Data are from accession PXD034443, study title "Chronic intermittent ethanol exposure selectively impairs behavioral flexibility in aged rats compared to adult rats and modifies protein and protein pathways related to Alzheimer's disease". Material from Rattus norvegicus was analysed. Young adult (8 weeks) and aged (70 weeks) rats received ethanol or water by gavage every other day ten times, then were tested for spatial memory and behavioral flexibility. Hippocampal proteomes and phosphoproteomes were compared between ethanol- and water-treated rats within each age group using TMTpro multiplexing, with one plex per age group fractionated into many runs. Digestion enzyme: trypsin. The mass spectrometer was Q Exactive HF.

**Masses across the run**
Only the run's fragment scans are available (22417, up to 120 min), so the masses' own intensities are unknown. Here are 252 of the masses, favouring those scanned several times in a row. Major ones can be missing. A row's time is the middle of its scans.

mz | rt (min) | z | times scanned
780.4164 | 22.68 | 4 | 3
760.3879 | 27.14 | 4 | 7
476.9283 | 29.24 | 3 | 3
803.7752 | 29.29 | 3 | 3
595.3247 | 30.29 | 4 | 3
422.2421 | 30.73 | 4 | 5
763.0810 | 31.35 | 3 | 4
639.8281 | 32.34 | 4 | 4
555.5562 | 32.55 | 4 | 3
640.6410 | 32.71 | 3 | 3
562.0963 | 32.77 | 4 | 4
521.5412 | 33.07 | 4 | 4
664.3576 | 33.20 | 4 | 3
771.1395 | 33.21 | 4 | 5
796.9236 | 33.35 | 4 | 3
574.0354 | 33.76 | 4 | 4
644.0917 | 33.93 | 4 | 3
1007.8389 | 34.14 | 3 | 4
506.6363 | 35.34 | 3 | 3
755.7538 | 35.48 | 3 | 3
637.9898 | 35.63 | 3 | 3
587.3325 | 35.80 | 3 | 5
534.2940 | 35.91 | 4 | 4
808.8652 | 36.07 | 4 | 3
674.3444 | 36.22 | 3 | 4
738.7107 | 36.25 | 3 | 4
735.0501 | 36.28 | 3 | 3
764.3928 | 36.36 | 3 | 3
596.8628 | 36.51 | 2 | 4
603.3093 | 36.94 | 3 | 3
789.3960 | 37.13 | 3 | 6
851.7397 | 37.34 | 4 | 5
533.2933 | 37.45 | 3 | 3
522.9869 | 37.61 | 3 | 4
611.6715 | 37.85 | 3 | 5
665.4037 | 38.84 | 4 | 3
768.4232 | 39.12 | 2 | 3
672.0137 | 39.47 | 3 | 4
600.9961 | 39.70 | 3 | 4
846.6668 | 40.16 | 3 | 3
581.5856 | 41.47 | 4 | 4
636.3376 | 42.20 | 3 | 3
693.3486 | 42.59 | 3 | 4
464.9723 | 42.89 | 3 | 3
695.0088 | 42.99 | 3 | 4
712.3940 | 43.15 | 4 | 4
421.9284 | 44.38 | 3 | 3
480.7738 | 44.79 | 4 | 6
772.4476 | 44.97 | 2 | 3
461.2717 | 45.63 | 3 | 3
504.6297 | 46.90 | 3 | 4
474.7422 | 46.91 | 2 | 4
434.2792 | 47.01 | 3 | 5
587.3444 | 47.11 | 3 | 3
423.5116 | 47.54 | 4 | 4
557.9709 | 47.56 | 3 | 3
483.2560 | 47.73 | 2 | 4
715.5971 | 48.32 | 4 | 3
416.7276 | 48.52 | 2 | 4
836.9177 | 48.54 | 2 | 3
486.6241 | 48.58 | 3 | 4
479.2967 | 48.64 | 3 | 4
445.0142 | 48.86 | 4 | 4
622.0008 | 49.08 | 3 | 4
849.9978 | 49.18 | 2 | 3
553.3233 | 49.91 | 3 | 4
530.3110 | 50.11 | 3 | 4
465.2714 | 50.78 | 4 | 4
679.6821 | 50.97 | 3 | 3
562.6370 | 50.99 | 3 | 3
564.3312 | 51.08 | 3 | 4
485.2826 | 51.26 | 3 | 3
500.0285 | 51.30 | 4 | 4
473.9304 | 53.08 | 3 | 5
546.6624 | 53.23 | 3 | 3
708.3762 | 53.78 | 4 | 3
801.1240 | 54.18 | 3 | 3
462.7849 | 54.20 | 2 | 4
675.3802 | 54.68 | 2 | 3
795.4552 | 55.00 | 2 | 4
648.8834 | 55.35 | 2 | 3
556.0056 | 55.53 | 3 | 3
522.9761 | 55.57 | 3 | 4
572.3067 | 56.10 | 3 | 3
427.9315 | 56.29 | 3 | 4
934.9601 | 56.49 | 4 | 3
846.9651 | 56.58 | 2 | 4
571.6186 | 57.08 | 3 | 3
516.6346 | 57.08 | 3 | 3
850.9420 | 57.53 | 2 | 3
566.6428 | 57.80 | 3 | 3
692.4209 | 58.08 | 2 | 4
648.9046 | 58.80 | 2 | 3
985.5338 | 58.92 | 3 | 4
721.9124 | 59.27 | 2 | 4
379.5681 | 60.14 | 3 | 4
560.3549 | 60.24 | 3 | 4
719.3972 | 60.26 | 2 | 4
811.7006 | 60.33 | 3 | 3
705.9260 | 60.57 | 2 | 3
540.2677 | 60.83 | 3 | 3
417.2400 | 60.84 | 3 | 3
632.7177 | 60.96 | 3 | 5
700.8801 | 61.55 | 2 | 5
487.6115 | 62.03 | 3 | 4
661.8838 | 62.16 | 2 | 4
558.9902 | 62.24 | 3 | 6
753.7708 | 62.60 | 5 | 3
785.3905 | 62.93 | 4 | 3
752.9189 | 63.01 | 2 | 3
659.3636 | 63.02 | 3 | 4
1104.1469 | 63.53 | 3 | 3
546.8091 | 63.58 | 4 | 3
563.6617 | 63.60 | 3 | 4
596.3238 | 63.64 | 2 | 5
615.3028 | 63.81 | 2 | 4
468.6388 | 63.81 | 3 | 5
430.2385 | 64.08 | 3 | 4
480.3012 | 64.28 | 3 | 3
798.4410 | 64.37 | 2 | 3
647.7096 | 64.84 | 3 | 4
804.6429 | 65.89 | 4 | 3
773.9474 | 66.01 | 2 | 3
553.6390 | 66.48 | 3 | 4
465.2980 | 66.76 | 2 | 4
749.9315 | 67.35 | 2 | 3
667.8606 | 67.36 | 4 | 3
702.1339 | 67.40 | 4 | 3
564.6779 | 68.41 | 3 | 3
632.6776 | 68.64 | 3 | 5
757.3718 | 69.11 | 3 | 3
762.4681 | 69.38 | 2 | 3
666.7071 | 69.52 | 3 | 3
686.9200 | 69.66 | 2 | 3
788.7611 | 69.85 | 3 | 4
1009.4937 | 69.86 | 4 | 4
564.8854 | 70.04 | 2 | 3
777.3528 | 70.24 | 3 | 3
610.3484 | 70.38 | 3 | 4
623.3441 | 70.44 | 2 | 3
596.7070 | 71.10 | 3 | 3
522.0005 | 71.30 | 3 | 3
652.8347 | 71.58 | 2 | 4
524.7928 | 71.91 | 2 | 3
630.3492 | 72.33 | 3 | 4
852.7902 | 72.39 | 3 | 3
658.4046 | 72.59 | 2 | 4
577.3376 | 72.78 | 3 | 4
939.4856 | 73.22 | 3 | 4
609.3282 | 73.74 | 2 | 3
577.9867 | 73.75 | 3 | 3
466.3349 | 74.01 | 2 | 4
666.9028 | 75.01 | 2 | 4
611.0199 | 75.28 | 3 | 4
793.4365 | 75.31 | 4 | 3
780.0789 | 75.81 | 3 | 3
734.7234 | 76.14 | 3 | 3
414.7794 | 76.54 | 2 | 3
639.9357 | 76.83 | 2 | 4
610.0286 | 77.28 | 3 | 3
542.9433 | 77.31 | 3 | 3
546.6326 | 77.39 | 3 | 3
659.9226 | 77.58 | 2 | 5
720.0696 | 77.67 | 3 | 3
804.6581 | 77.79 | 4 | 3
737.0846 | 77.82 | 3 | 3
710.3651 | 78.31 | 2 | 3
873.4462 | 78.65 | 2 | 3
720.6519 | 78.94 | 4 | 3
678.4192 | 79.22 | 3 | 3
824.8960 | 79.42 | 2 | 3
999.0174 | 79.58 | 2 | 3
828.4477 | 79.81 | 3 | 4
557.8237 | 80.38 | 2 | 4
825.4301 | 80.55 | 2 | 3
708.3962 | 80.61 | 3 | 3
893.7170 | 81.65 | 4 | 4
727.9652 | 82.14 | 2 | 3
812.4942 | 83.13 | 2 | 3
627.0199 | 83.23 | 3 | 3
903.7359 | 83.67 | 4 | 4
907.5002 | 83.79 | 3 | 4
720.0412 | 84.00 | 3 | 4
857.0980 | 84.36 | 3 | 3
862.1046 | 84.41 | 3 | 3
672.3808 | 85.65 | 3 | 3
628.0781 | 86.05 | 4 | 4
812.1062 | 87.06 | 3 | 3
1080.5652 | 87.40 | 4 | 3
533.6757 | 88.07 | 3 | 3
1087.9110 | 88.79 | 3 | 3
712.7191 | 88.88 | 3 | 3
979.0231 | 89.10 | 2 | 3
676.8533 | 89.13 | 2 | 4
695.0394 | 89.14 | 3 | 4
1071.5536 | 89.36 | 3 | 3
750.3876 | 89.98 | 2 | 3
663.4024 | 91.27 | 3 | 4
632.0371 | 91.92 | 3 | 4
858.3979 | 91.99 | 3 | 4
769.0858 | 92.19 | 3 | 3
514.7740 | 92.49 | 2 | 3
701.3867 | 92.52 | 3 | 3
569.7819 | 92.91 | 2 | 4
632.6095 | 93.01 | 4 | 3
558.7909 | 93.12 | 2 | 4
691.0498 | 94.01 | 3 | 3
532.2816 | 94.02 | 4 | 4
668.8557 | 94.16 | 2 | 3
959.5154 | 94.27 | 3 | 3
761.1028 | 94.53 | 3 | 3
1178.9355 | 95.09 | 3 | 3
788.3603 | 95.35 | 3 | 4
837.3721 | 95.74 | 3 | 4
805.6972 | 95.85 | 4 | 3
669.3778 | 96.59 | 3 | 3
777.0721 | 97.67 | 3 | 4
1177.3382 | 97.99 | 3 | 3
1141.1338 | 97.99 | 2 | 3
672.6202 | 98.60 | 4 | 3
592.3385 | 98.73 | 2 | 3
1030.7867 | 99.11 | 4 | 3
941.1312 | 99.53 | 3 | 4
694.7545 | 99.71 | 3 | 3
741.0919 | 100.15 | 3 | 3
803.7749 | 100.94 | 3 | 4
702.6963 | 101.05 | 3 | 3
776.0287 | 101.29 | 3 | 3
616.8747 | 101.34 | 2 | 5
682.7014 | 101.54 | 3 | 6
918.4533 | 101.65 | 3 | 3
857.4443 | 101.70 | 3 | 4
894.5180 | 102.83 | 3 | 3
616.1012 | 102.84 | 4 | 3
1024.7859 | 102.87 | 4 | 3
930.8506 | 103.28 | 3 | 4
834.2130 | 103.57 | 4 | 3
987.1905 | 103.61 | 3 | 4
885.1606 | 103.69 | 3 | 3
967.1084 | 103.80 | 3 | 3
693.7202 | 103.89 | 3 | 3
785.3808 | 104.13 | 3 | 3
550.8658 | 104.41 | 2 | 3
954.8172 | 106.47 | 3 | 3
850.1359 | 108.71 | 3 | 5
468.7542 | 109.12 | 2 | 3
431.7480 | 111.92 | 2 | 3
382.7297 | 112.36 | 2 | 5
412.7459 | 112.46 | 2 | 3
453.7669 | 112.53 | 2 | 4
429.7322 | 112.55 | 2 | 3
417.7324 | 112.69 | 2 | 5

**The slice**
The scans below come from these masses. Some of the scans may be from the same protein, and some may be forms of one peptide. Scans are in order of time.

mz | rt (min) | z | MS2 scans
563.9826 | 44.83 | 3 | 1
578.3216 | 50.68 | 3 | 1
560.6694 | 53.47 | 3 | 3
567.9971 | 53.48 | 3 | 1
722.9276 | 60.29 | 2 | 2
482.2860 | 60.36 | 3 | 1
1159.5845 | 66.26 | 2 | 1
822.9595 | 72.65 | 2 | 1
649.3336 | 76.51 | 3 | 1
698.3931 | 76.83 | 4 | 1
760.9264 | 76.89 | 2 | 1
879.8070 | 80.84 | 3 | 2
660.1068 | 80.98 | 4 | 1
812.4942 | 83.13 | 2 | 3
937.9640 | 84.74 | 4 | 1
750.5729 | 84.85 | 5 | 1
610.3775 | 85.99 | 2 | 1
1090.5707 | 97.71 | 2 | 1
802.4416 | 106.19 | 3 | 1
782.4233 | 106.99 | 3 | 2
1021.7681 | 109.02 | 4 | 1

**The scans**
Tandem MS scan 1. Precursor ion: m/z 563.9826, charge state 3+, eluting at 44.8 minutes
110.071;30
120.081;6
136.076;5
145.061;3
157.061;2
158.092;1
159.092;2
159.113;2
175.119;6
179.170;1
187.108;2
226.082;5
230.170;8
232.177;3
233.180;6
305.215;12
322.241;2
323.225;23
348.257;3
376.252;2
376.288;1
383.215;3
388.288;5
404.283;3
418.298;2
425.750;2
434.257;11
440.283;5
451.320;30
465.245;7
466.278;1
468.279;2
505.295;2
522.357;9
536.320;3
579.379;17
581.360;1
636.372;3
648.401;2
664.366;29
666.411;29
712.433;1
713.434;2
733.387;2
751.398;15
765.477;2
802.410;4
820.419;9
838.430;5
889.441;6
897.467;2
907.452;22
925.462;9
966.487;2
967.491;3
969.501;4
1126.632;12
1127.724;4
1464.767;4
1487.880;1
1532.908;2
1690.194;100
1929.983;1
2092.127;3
Candidate: (+304.21)-EMVSSSVSGAK(+304.21) - near certain, 99%
Source protein: Perilipin (Plin3, A0A8I6A147)
Peaks accounted for:
  451.32 y1
  664.37 b3
  666.41 y4
  907.45 b6-H2O
  579.38 y3
  751.40 b4
  305.22 whole tag
  434.26 b1
  522.36 y2
  925.46 b6
  820.42 b5-H2O
  838.43 b5
  636.37 a3
  897.47 a6
  733.39 b4-H2O
  648.40 y4-H2O
  765.48 y5

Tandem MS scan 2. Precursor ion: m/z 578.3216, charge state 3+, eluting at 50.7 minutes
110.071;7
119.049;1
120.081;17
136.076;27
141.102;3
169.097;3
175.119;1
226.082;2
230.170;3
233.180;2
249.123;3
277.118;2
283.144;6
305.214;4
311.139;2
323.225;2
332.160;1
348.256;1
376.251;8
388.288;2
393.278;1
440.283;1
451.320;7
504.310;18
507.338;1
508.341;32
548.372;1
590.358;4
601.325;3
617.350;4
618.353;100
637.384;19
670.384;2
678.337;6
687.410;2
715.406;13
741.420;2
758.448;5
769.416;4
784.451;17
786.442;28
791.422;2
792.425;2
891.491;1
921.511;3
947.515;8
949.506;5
Candidate: (+304.21)-AQNPAYFEGK(+304.21) - near certain, 99%
Source protein: IQ motif and Sec7 domain ArfGEF 2 (Iqsec2, A0A8I6GKX8)
Peaks accounted for:
  618.35 b3
  508.34 y2
  786.44 b5
  136.08 Imm-Y
  637.38 y3
  504.31 b2
  784.45 y4
  120.08 Imm-F
  715.41 b4
  947.52 y5
  376.25 b1
  451.32 y1
  283.14 internal YF-CO
  758.45 a5
  949.51 b6
  590.36 a3
  769.42 b5-NH3
  305.21 whole tag
  249.12 internal FE-CO
  169.10 internal PA
  921.51 a6
  141.10 internal PA-CO
  601.33 b3-NH3
  277.12 internal FE
  687.41 a4
  311.14 internal YF
  348.26 a1
  332.16 internal PAY

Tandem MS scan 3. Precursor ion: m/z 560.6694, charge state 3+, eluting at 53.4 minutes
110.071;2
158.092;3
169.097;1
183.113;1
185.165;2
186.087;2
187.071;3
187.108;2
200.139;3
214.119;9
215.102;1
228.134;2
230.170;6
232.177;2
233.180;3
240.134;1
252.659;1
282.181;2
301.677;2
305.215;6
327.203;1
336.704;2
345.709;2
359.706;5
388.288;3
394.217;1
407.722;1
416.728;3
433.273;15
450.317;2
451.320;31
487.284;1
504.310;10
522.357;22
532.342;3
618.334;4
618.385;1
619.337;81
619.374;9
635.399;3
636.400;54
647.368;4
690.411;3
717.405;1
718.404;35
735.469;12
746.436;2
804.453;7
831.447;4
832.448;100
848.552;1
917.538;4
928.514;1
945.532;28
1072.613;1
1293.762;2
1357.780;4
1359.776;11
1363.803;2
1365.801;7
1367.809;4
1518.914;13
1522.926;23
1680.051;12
Candidate: (+304.21)-QADVNLVNAK(+304.21) - near certain, 99%
Source protein: D-3-phosphoglycerate dehydrogenase (Phgdh, O08651)
Peaks accounted for:
  832.45 b5
  619.34 b3
  636.40 y3
  718.40 b4
  451.32 y1
  945.53 b6
  522.36 y2
  433.27 b1
  735.47 y4
  504.31 b2
  619.37 y3-NH3
  214.12 internal VN
  804.45 a5
  305.22 whole tag
  917.54 a6
  200.14 internal NL-CO
  690.41 a4
  187.07 internal AD
  158.09 internal NA-CO
  228.13 internal NL
  187.11 internal DV-CO
  186.09 internal NA
  487.28 b2-NH3
  215.10 internal DV
  327.20 internal VNL
  618.39 y3-H2O
  928.51 b6-NH3
  848.55 y5

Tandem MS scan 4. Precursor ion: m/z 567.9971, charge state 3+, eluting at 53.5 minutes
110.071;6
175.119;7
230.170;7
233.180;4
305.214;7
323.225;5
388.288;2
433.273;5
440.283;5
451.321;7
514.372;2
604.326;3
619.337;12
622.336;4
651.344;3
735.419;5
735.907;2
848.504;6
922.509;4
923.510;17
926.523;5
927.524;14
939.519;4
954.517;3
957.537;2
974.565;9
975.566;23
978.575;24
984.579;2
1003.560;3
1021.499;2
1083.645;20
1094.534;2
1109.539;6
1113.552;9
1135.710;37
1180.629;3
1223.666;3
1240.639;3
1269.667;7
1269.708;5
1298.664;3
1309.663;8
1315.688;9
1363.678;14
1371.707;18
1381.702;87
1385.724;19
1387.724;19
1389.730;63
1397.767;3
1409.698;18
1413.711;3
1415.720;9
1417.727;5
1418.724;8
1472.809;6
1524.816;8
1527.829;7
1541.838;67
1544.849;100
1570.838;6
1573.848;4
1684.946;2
Candidate: unidentified

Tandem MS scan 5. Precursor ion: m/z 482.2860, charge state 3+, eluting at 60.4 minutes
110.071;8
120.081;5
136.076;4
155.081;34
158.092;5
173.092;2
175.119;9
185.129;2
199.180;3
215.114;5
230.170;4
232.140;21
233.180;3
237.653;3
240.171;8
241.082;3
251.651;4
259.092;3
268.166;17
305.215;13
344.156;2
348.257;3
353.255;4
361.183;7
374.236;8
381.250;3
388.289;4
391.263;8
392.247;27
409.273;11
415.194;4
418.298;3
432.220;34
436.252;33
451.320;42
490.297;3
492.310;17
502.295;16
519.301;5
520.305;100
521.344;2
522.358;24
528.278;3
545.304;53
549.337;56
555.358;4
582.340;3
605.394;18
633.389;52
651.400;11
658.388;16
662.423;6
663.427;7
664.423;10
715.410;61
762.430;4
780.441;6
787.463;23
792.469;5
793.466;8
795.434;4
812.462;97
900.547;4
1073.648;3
Candidate: (+304.21)-SQLPGIIAEGR - near certain, 99%
Source protein: Antithrombin-III (rCG_45963, A6ID68)
Peaks accounted for:
  520.31 b2
  812.46 y8
  715.41 y7
  545.30 y5
  633.39 b3
  155.08 internal PG
  432.22 y4
  392.25 b1
  787.46 b5
  232.14 y2
  605.39 a3
  268.17 internal LPG
  492.31 a2
  658.39 y6
  502.30 b2-H2O
  305.22 whole tag
  175.12 y1
  361.18 y3
  158.09 y1-NH3
  215.11 y2-NH3
  795.43 y8-NH3
  900.55 b6
  415.19 y4-NH3
  528.28 y5-NH3
  381.25 internal LPGI
  344.16 y3-NH3
  185.13 internal IA

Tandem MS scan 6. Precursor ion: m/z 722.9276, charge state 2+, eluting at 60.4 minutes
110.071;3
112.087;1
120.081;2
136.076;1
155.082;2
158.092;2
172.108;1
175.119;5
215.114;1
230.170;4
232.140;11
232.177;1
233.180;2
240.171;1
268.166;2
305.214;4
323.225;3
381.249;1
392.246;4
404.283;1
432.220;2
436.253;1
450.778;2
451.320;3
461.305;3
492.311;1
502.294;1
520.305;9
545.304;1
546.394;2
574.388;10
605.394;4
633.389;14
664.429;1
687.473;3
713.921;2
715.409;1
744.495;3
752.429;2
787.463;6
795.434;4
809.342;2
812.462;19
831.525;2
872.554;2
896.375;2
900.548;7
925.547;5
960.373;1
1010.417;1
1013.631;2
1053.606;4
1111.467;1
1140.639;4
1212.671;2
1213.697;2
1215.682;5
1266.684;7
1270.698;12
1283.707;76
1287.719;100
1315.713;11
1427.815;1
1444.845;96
The same neutral mass as scan 5, at another charge and at about the same time. The peaks in common include scan 5's b5, b6, y1, y2, y4, y5, y7 and y8.
Candidate: (+304.21)-SQLPGIIAEGR - near certain, 99%
Source protein: Antithrombin-III (rCG_45963, A6ID68)
Peaks accounted for:
  1444.85 prec
  812.46 y8
  633.39 b3
  232.14 y2
  520.31 b2
  900.55 b6
  787.46 b5
  175.12 y1
  925.55 y9
  1053.61 y10
  795.43 y8-NH3
  605.39 a3
  392.25 b1
  305.21 whole tag
  1013.63 b7
  713.92 prec-H2O++
  268.17 internal LPG
  432.22 y4
  158.09 y1-NH3
  872.55 a6
  715.41 y7
  381.25 internal LPGI
  545.30 y5
  492.31 a2
  215.11 y2-NH3
  502.29 b2-H2O
  112.09 Imm-R-NH3

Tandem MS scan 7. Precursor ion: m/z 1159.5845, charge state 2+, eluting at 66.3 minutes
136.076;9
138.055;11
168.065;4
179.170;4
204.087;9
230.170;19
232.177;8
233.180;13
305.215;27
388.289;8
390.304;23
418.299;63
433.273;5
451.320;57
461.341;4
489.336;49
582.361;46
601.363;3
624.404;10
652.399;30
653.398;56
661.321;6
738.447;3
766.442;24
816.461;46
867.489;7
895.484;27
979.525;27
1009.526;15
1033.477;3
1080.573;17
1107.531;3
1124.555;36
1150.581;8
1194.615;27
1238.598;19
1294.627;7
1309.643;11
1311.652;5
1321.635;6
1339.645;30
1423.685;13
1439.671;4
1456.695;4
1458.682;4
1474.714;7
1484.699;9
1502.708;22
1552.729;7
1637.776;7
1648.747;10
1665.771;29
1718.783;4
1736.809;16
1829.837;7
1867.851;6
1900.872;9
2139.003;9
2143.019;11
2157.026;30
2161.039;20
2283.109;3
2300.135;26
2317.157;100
Candidate: (+304.21)-LAYNENDNTYYAMK(+304.21) - near certain, 99%
Source protein: Calcium/calmodulin-dependent protein kinase kinase 2 (Camkk2, O88831)
Peaks accounted for:
  418.30 b1
  451.32 y1
  653.40 y3
  489.34 b2
  816.46 y4
  582.36 y2
  1124.56 b7
  1339.65 b9
  652.40 b3
  1665.77 b11
  1194.62 y7
  305.22 whole tag
  979.53 y5
  895.48 b5
  766.44 b4
  390.30 a1
  1502.71 b10
  1238.60 b8
  1080.57 y6
  1736.81 b12
  1009.53 b6
  1423.69 y9
  1309.64 y8
  1648.75 b11-NH3
  624.40 a3
  1484.70 b10-H2O
  136.08 Imm-Y
  1900.87 y13
  1150.58 prec-H2O++
  1552.73 y10
  1829.84 y12
  1474.71 a10
  867.49 a5
  1637.78 a11
  1867.85 b13
  1321.64 b9-H2O
  1311.65 a9
  461.34 a2
  1718.78 b12-H2O
  738.45 a4
  1107.53 b7-NH3

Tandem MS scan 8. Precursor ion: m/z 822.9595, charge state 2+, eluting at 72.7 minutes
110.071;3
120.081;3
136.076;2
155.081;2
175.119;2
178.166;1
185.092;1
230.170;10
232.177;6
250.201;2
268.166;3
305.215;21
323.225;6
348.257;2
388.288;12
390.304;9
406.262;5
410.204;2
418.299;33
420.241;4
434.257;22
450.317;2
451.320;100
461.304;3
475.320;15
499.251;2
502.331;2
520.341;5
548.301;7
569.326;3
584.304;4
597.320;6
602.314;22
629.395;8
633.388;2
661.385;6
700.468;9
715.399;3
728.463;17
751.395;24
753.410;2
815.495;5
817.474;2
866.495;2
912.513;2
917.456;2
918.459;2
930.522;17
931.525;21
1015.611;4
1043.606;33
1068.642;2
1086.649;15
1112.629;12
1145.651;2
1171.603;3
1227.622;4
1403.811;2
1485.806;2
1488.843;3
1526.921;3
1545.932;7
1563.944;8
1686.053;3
Candidate: (+304.21)-LGPGVSDIC(+47.98)K(+304.21) - very likely, 90%
Source protein: Prosaposin (Psap, P10960)
Peaks accounted for:
  451.32 y1
  418.30 b1
  1043.61 b8
  602.31 y2
  305.22 whole tag
  728.46 b5
  930.52 b7
  475.32 b2
  700.47 a5
  390.30 a1
  629.40 b4
  815.50 b6
  1015.61 a8
  584.30 y2-H2O
  1227.62 y9
  715.40 y3
  918.46 y5 iso1
  155.08 internal GP
  917.46 y5
  912.51 b7-H2O

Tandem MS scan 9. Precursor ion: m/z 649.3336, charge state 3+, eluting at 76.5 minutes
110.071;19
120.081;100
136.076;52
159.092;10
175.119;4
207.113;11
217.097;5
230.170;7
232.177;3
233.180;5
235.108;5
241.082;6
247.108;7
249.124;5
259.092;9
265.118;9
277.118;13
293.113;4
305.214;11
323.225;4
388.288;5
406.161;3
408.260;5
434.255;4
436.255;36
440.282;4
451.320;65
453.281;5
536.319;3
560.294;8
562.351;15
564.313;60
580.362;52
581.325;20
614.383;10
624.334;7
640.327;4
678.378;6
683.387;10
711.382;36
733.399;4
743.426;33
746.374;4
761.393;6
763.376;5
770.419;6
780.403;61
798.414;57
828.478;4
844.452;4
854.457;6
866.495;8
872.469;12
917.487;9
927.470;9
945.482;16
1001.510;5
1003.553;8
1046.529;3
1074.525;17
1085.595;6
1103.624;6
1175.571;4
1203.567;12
Candidate: (+304.21)-MQFSFEEYEK(+304.21) - near certain, 99%
Source protein: IQ motif and Sec7 domain ArfGEF 2 (Iqsec2, A0A8I6GKX8)
Peaks accounted for:
  120.08 Imm-F
  451.32 y1
  780.40 b4-H2O
  564.31 b2
  798.41 b4
  136.08 Imm-Y
  580.36 y2
  711.38 b3
  436.26 b1
  743.43 y3
  1074.53 b6
  945.48 b5
  562.35 y2-H2O
  277.12 internal FE
  872.47 y4
  1203.57 b7
  305.21 whole tag
  207.11 internal FS-CO
  683.39 a3
  927.47 b5-H2O
  265.12 internal EY-CO
  259.09 internal EE
  917.49 a5
  854.46 y4-H2O
  241.08 internal EE-H2O
  770.42 a4
  235.11 internal FS
  249.12 internal FE-CO
  408.26 a1
  1001.51 y5
  217.10 internal FS-H2O
  293.11 internal EY
  1175.57 a7
  536.32 a2
  1046.53 a6
  406.16 internal FEE

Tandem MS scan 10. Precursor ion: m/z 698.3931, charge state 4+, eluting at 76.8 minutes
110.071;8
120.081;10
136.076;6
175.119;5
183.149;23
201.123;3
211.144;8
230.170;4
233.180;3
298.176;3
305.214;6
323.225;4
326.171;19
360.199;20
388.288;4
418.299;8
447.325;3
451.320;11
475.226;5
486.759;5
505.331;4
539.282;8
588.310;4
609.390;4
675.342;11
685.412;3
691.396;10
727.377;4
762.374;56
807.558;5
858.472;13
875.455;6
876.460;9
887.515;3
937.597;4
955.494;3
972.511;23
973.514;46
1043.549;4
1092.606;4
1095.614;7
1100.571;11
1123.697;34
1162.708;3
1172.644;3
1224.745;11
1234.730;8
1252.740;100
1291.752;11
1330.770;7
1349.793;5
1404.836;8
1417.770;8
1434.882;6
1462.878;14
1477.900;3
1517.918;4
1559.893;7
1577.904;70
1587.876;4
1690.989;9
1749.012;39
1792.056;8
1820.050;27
Candidate: (+304.21)-LSGEK(+304.21)EPLDLGAPISSLDGQR - near certain, 99%
Source protein: Regulator of G-protein signaling 12 (Rgs12, O08774)
Peaks accounted for:
  1252.74 b6
  1577.90 b9
  762.37 y7
  1123.70 b5
  183.15 internal PL-CO
  972.51 y9
  360.20 y3
  326.17 internal PLD
  1462.88 b8
  675.34 y6
  1224.75 a6
  1100.57 y11
  691.40 b4
  1690.99 b10
  1234.73 b6-H2O
  211.14 internal PL
  418.30 b1
  1559.89 b9-H2O
  305.21 whole tag
  875.46 y8
  1434.88 a8
  475.23 y4
  175.12 y1
  1349.79 b7
  486.76 y9++
  505.33 b2
  1043.55 y10
  588.31 y5
  298.18 internal PIS
  201.12 internal IS
  955.49 y9-NH3

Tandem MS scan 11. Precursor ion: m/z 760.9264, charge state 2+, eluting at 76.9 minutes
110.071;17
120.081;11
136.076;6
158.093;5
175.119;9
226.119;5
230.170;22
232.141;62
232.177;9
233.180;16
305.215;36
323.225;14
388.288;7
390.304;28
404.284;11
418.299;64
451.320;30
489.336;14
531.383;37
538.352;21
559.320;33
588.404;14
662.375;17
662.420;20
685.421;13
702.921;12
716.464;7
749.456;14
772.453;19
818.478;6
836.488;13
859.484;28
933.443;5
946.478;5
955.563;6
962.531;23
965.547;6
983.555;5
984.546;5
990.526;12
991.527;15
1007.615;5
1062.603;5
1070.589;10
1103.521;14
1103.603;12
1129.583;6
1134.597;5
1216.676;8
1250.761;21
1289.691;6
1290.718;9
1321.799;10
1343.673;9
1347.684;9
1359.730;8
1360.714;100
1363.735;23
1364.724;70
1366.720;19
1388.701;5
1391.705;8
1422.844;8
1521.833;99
Candidate: (+304.21)-LAVQMDVLDGR - near certain, 99%
Source protein: Tetratricopeptide repeat protein 5 (Ttc5, Q5BK48)
Peaks accounted for:
  418.30 b1
  232.14 y2
  305.22 whole tag
  559.32 y5
  390.30 a1
  962.53 b6
  588.40 b3
  489.34 b2
  175.12 y1
  716.46 b4
  933.44 y8
  158.09 y1-NH3
Probably mixed in: (+304.21)-LLMSSFSK(+304.21) [z=2] - y1 451.32, b2 531.38, y2 538.35, b3 662.42, y3 685.42, b4 749.46, y4 772.45, b5 836.49, y5 859.48, b6 983.56, y6 990.53, b7 1070.59, y7 1103.60

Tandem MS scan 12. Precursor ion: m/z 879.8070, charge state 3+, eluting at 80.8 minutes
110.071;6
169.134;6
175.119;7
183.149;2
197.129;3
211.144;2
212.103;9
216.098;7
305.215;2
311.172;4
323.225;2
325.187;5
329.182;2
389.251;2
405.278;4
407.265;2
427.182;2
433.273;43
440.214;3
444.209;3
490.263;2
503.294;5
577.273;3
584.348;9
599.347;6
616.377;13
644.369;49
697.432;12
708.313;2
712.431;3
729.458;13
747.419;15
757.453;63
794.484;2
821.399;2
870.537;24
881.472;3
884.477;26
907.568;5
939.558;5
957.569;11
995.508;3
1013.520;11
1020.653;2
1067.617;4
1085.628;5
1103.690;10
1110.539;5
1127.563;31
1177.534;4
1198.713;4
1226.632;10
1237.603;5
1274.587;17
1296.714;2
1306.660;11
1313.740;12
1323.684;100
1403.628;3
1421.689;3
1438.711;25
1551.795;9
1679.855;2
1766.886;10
Candidate: (+304.21)-QPNIISQLDPVNEHMLNTIR as its M+1 isotope - very likely, 90%
Peaks accounted for:
  1323.68 y11
  757.45 b4
  644.37 b3
  433.27 b1
  1127.56 y9
  884.48 y7
  1438.71 y12
  870.54 b5
  747.42 y6
  616.38 y5
  729.46 a4
  1313.74 b9
  1306.66 y11-NH3
  1013.52 y8
  957.57 b6
  1226.63 y10
  1766.89 y15
  212.10 internal PN
  1551.80 y13
  216.10 internal SQ
  175.12 y1
  599.35 y5-NH3
  169.13 internal PV-CO
  110.07 Imm-H
  1085.63 b7
  325.19 internal PNI
  939.56 b6-H2O
  1110.54 y9-NH3
  503.29 y4
  1067.62 b7-H2O
  311.17 internal PVN
  405.28 a1
  1198.71 b8
  1421.69 y12-NH3
  197.13 internal PV
  440.21 internal PVNE
  577.27 internal PVNEH
  444.21 internal SQLD
  995.51 y8-H2O
  1679.86 y14
  305.22 whole tag
  329.18 internal ISQ
  708.31 internal PVNEHM
  389.25 y3
  1296.71 b9-NH3

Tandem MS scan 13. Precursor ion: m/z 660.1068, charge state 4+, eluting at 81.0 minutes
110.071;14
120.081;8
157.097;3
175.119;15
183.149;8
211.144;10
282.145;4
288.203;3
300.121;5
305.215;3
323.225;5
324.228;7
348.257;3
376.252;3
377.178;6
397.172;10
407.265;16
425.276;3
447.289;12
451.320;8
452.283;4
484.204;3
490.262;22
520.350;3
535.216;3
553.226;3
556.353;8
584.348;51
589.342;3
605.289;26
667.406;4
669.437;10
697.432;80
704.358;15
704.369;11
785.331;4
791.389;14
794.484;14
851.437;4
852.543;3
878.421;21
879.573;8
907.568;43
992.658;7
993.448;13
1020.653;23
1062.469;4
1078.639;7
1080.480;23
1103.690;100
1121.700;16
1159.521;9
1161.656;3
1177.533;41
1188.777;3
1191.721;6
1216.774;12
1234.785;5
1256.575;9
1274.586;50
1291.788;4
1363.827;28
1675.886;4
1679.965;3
Candidate: (+304.21)-AAHLPLLTIEPPSDSSVDLSDR - near certain, 99%
Source protein: IQ motif and Sec7 domain ArfGEF 2 (Iqsec2, A0A8I6GKX8)
Peaks accounted for:
  1103.69 b8-H2O
  697.43 b4
  584.35 b3
  1274.59 y12
  907.57 b6
  1177.53 y11
  1363.83 b10
  605.29 y5
  1080.48 y10
  1020.65 b7
  490.26 y4
  878.42 y8
  1121.70 b8
  175.12 y1
  704.36 y6
  791.39 y7
  794.48 b5
  110.07 Imm-H
  993.45 y9
  1216.77 b9-H2O
  447.29 b2
  211.14 internal LP
  397.17 internal PPSD
  669.44 a4
  1256.58 y12-H2O
  1159.52 y11-H2O
  879.57 a6
  556.35 a3
  183.15 internal LP-CO
  992.66 a7
  324.23 internal LPL
  377.18 y3
  300.12 internal PSD
  1234.79 b9
  282.15 internal PPS
  667.41 internal PLLTIE
  1062.47 y10-H2O
  376.25 b1
  305.22 whole tag
  425.28 internal PLLT
  484.20 internal PPSDS
  348.26 a1

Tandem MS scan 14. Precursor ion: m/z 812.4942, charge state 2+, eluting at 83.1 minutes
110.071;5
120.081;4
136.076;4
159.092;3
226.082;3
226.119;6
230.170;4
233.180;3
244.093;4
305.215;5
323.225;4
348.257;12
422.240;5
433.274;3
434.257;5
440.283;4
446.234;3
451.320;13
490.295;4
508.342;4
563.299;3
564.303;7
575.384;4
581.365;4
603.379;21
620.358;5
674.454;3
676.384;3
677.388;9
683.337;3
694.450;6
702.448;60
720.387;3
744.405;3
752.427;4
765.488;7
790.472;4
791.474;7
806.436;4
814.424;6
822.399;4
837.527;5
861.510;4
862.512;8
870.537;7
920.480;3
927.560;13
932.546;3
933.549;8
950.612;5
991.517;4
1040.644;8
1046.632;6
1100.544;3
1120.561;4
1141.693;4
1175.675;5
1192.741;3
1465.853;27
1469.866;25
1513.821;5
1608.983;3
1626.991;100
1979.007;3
Candidate: (+304.21)-EEILAALEK(+304.21) - toss-up, 50% / (+304.21)-EEIARQAAK(+304.21) - toss-up, 40%
More than one peptide fits the precursor and some of the fragments.
Source protein: Prosaposin (Psap, P10960), if the peptide is right
Peaks accounted for, taking the likeliest candidate:
  451.32 y1
  434.26 b1
  305.22 whole tag
  563.30 b2
  676.38 b3

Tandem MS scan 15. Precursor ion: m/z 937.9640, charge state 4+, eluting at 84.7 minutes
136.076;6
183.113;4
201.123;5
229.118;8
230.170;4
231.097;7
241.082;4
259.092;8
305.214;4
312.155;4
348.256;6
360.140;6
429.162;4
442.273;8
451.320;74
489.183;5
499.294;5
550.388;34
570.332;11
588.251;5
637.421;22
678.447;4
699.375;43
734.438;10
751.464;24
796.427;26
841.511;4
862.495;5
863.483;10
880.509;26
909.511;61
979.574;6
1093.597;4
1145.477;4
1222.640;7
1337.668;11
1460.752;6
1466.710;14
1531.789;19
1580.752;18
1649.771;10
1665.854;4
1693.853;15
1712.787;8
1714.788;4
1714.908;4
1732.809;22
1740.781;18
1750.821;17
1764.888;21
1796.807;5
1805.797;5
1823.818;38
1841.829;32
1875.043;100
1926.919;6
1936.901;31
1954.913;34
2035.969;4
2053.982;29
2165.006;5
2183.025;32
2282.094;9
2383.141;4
Candidate: (+304.21)-HGAEPLPSEDENC(+57.02)TLVEVTEEEVENSVK(+304.21) - near certain, 99%
Source protein: Calcium/calmodulin-dependent protein kinase kinase 2 (Camkk2, O88831)
Peaks accounted for:
  451.32 y1
  909.51 b6
  699.38 b4
  1823.82 b14-H2O
  550.39 y2
  1954.91 b15
  2183.03 b17
  1841.83 b14
  1936.90 b15-H2O
  2053.98 b16
  880.51 y5
  796.43 b5
  751.46 y4
  637.42 y3
  1740.78 b13
  1580.75 b12
  1466.71 b11
  1337.67 b10
  570.33 b3
  1649.77 b27++
  863.48 y5-NH3
  734.44 y4-NH3
  2282.09 b18
  442.27 b1
  259.09 internal EE
  1712.79 a13
  229.12 internal VE
  1222.64 b9
  231.10 internal TE
  1926.92 a15
  979.57 y6
  360.14 internal TEE
  2165.01 b17-H2O
  201.12 internal VT
  489.18 internal TEEE
  862.50 y5-H2O
  499.29 b2
  429.16 internal PSED
  305.21 whole tag
  241.08 internal EE-H2O
  183.11 internal VT-H2O
  1093.60 b8
  2035.97 b16-H2O
  2383.14 b19

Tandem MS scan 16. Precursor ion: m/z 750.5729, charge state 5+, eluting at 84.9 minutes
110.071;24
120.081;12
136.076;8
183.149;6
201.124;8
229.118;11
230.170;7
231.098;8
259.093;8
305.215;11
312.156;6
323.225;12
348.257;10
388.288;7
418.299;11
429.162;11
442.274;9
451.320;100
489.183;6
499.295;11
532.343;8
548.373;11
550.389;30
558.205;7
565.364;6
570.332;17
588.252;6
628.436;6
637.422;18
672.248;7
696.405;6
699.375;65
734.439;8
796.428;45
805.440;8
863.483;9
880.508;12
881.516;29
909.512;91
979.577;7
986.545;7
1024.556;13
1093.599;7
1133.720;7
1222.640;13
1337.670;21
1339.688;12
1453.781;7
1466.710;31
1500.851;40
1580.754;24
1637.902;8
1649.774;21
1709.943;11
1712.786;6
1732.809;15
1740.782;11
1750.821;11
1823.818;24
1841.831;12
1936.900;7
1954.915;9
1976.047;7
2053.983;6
The same neutral mass as scan 15, in a different charge state and at about the same time. Shared peaks include that scan's b15, b16, b27++, y1, y2, y3, y5 and y6.
Candidate: (+304.21)-HGAEPLPSEDENC(+57.02)TLVEVTEEEVENSVK(+304.21) - near certain, 99%
Source protein: Calcium/calmodulin-dependent protein kinase kinase 2 (Camkk2, O88831)
Peaks accounted for:
  451.32 y1
  909.51 b6
  699.38 b4
  796.43 b5
  1466.71 b11
  550.39 y2
  881.52 a6
  110.07 Imm-H
  1823.82 b14-H2O
  1580.75 b12
  1649.77 b27++
  1337.67 b10
  637.42 y3
  570.33 b3
  1222.64 b9
  880.51 y5
  1841.83 b14
  499.30 b2
  305.22 whole tag
  429.16 internal PSED
  229.12 internal VE
  1740.78 b13
  863.48 y5-NH3
  442.27 b1
  1954.92 b15
  259.09 internal EE
  201.12 internal VT
  734.44 y4-NH3
  231.10 internal TE
  979.58 y6
  672.25 internal PSEDEN
  1936.90 b15-H2O
  1093.60 b8
  558.21 internal PSEDE
  1712.79 a13
  489.18 internal TEEE
  2053.98 b16

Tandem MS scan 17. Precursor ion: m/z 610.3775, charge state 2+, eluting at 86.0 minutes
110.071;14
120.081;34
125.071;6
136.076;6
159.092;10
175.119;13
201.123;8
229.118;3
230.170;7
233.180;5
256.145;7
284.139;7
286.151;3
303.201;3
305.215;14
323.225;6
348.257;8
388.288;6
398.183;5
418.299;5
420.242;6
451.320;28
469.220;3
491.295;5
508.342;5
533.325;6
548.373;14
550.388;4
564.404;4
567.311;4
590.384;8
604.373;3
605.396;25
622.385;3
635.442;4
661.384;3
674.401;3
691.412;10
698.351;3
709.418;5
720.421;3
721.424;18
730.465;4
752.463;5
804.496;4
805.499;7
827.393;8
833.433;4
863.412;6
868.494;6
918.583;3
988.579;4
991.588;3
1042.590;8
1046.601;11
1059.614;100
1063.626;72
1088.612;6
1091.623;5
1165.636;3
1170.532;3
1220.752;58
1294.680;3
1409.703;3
Candidate: (+304.21)-WLSLLQR - very likely, 90%
Source protein: Rho GTPase-activating protein 20 (Arhgap20, Q6REY9)
Peaks accounted for:
  305.22 whole tag
  175.12 y1
  159.09 Imm-W
  691.41 b3
  491.30 b1
  804.50 b4
  604.37 b2
  286.15 y2-NH3

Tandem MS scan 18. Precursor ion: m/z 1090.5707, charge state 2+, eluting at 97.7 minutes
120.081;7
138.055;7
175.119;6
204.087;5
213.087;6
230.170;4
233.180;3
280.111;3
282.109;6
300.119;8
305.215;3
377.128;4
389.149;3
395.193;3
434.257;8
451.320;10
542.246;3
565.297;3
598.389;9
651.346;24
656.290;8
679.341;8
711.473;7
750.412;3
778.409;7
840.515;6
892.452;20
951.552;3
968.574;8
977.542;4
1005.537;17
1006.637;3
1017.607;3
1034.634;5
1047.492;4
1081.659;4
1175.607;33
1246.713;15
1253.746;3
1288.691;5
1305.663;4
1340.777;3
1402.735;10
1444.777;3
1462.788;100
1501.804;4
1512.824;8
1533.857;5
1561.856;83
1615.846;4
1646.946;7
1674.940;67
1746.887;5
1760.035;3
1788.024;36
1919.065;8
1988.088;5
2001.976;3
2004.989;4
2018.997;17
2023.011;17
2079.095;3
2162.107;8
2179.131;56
Candidate: (+304.21)-EMNVNIPQLADSLFER - near certain, 99%
Source protein: Phosphatidylinositol-binding clathrin assembly protein (Picalm, O55012)
Peaks accounted for:
  1175.61 y10
  651.35 y5
  892.45 b5
  1005.54 b6
  1402.74 y12
  679.34 b3
  434.26 b1
  778.41 b4
  120.08 Imm-F
  175.12 y1
  1746.89 y15
  1288.69 y11
  977.54 a6
  1501.80 y13
  1615.85 y14
  305.22 whole tag
  565.30 b2
  750.41 a4

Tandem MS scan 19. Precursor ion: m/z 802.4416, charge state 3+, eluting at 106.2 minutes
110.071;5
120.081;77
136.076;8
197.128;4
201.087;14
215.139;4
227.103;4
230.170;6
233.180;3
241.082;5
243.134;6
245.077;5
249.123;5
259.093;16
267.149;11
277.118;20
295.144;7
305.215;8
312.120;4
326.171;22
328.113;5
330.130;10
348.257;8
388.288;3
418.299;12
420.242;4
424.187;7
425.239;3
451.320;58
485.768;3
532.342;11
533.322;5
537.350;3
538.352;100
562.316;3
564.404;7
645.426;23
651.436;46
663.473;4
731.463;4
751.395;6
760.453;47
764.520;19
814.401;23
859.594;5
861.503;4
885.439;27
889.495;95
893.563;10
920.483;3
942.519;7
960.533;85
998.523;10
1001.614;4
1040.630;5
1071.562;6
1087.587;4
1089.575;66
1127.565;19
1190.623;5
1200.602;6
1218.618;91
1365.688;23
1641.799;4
Candidate: (+304.21)-INLDEAEEFFELISK(+304.21) - near certain, 99%
Source protein: Regulator of G-protein signaling 12 (Rgs12, O08774)
Peaks accounted for:
  538.35 y2
  889.50 b5
  1218.62 b8
  960.53 b6
  120.08 Imm-F
  1089.58 b7
  451.32 y1
  760.45 b4
  651.44 y3
  1365.69 b9
  645.43 b3
  277.12 internal EF
  764.52 y4
  259.09 internal EE
  201.09 internal EA
  418.30 b1
  267.15 internal FF-CO
  532.34 b2
  893.56 y5
  330.13 internal EAE
  305.22 whole tag
  295.14 internal FF
  424.19 internal EFF
  942.52 b6-H2O
  1200.60 b8-H2O
  1071.56 b7-H2O
  243.13 internal EL
  249.12 internal EF-CO
  245.08 internal DE
  1190.62 a8
  1040.63 y6
  241.08 internal EE-H2O
  1641.80 b11
  312.12 internal EAE-H2O
  861.50 a5
  215.14 internal EL-CO

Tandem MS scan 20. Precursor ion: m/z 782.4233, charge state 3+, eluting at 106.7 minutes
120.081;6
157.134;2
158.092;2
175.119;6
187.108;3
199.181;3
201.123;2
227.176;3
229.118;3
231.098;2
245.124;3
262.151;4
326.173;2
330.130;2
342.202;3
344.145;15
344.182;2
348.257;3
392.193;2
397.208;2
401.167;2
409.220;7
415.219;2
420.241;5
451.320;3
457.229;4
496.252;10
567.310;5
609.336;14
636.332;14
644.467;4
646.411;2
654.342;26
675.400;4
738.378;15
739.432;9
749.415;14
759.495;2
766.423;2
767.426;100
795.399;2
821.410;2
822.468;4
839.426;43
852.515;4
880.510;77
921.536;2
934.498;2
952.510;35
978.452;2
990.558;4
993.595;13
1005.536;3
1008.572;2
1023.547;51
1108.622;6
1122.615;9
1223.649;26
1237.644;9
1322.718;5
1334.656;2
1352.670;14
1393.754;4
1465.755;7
Candidate: (+304.21)-DFSLILDDVAITELSFSR - near certain, 99%
Source protein: Prohibitin-2 (Phb2, Q5XIH7)
Peaks accounted for:
  767.43 b4
  880.51 b5
  1023.55 y9
  839.43 y7
  952.51 y8
  1223.65 b8
  654.34 b3
  738.38 y6
  344.15 internal LDD
  609.34 y5
  749.42 b4-H2O
  636.33 b3-H2O
  1352.67 y12
  993.60 b6
  496.25 y4
  1122.62 y10
  1237.64 y11
  739.43 a4
  1465.76 y13
  409.22 y3
  120.08 Imm-F
  175.12 y1
  1108.62 b7
  567.31 b2
  1322.72 b9
  420.24 b1
  457.23 internal ILDD
  852.52 a5
  1393.75 b10
  262.15 y2
  1005.54 y9-H2O
  229.12 internal LD
  245.12 y2-NH3
  342.20 internal ILD
  199.18 internal LI-CO
  227.18 internal LI
  821.41 y7-H2O
  934.50 y8-H2O
  231.10 internal TE
  330.13 internal DDV
  415.22 internal AITE
  201.12 internal SL
  401.17 internal DDVA
  344.18 internal ITE
  326.17 internal ITE-H2O
  1334.66 y12-H2O
  158.09 y1-NH3
  392.19 y3-NH3

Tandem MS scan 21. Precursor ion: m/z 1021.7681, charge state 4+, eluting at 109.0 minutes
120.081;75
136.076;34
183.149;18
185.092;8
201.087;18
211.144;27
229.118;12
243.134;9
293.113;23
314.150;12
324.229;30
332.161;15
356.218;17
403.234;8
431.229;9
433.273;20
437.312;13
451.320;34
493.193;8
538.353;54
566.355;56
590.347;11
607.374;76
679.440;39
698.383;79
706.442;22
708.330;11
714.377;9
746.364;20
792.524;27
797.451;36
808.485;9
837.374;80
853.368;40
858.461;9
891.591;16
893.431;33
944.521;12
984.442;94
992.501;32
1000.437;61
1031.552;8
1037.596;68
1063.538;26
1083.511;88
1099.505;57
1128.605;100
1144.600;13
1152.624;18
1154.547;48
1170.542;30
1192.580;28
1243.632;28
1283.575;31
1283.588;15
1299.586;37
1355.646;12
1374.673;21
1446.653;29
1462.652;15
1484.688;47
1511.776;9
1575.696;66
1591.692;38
Candidate: (+304.21)-QC(+57.02)DEFVAEYEPLLLEILVEVM(+15.99)DPSFVC(+57.02)SK(+304.21) - near certain, 99%
Source protein: Prosaposin (Psap, P10960)
Peaks accounted for:
  1128.61 y7
  984.44 b5
  1083.51 b6
  837.37 b4
  698.38 y3
  120.08 Imm-F
  1575.70 b10
  566.36 internal PLLLE
  538.35 y2
  1154.55 b7
  679.44 internal PLLLEI
  797.45 y4
  136.08 Imm-Y
  451.32 y1
  324.23 internal PLL
  1446.65 b9
  1243.63 y8
  211.14 internal PL
  293.11 internal EY
  433.27 b1
  183.15 internal PL-CO
  201.09 internal AE
  356.22 internal LLE
  332.16 internal PSF
  1283.59 b8
  437.31 internal PLLL
  944.52 y5
  229.12 internal VE
  314.15 internal PSF-H2O
  708.33 b3
  431.23 internal PSFV
  243.13 internal LE
  1031.55 y6
  493.19 internal AEYE
  185.09 internal PS

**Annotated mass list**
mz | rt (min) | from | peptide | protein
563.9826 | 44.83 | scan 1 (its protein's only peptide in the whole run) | (+304.21)-EMVSSSVSGAK(+304.21) | Plin3 (rests on one peptide)
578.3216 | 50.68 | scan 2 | (+304.21)-AQNPAYFEGK(+304.21) | Iqsec2
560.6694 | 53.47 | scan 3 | (+304.21)-QADVNLVNAK(+304.21) | Phgdh
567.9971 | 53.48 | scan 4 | unknown | -
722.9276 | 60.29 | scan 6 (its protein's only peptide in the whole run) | (+304.21)-SQLPGIIAEGR | Antithrombin-III (A6ID68) (rests on one peptide)
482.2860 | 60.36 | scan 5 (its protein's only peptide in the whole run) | (+304.21)-SQLPGIIAEGR | Antithrombin-III (A6ID68) (rests on one peptide)
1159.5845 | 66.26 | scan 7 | (+304.21)-LAYNENDNTYYAMK(+304.21) | Camkk2
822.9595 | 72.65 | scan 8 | (+304.21)-LGPGVSDIC(+47.98)K(+304.21) | Psap
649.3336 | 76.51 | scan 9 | (+304.21)-MQFSFEEYEK(+304.21) | Iqsec2
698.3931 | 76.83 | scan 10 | (+304.21)-LSGEK(+304.21)EPLDLGAPISSLDGQR | Rgs12
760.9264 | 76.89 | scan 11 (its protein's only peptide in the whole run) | (+304.21)-LAVQMDVLDGR | Ttc5 (rests on one peptide)
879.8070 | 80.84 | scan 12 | (+304.21)-QPNIISQLDPVNEHMLNTIR as its M+1 isotope | -
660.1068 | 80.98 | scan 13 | (+304.21)-AAHLPLLTIEPPSDSSVDLSDR | Iqsec2
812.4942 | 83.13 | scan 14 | (+304.21)-EEILAALEK(+304.21) (only a guess) | Psap, if the peptide is right
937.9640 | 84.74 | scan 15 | (+304.21)-HGAEPLPSEDENC(+57.02)TLVEVTEEEVENSVK(+304.21) | Camkk2
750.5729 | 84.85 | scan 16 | (+304.21)-HGAEPLPSEDENC(+57.02)TLVEVTEEEVENSVK(+304.21) | Camkk2
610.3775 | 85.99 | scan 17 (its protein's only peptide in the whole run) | (+304.21)-WLSLLQR | Arhgap20 (rests on one peptide)
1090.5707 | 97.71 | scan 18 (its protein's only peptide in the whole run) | (+304.21)-EMNVNIPQLADSLFER | Picalm (rests on one peptide)
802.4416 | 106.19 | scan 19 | (+304.21)-INLDEAEEFFELISK(+304.21) | Rgs12
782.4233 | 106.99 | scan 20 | (+304.21)-DFSLILDDVAITELSFSR | Phb2
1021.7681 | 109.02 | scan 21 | (+304.21)-QC(+57.02)DEFVAEYEPLLLEILVEVM(+15.99)DPSFVC(+57.02)SK(+304.21) | Psap

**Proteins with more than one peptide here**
- Scans 2, 9 and 13: 3 peptides of IQ motif and Sec7 domain ArfGEF 2 (Iqsec2, A0A8I6GKX8). These scans cover residues 390-409 and 588-609 of its 1488 residues.
- Scans 7, 15 and 16: 2 peptides of Calcium/calmodulin-dependent protein kinase kinase 2 (Camkk2, O88831). These scans cover residues 180-193 and 448-475 of its 587 residues.
- Scans 8 and 21: 2 peptides of Prosaposin (Psap, P10960). These scans cover residues 232-241 and 480-508 of its 554 residues. Scan 14 may belong here too.
- Scans 10 and 19: 2 peptides of Regulator of G-protein signaling 12 (Rgs12, O08774). These scans cover residues 1078-1098 and 1182-1196 of its 1387 residues.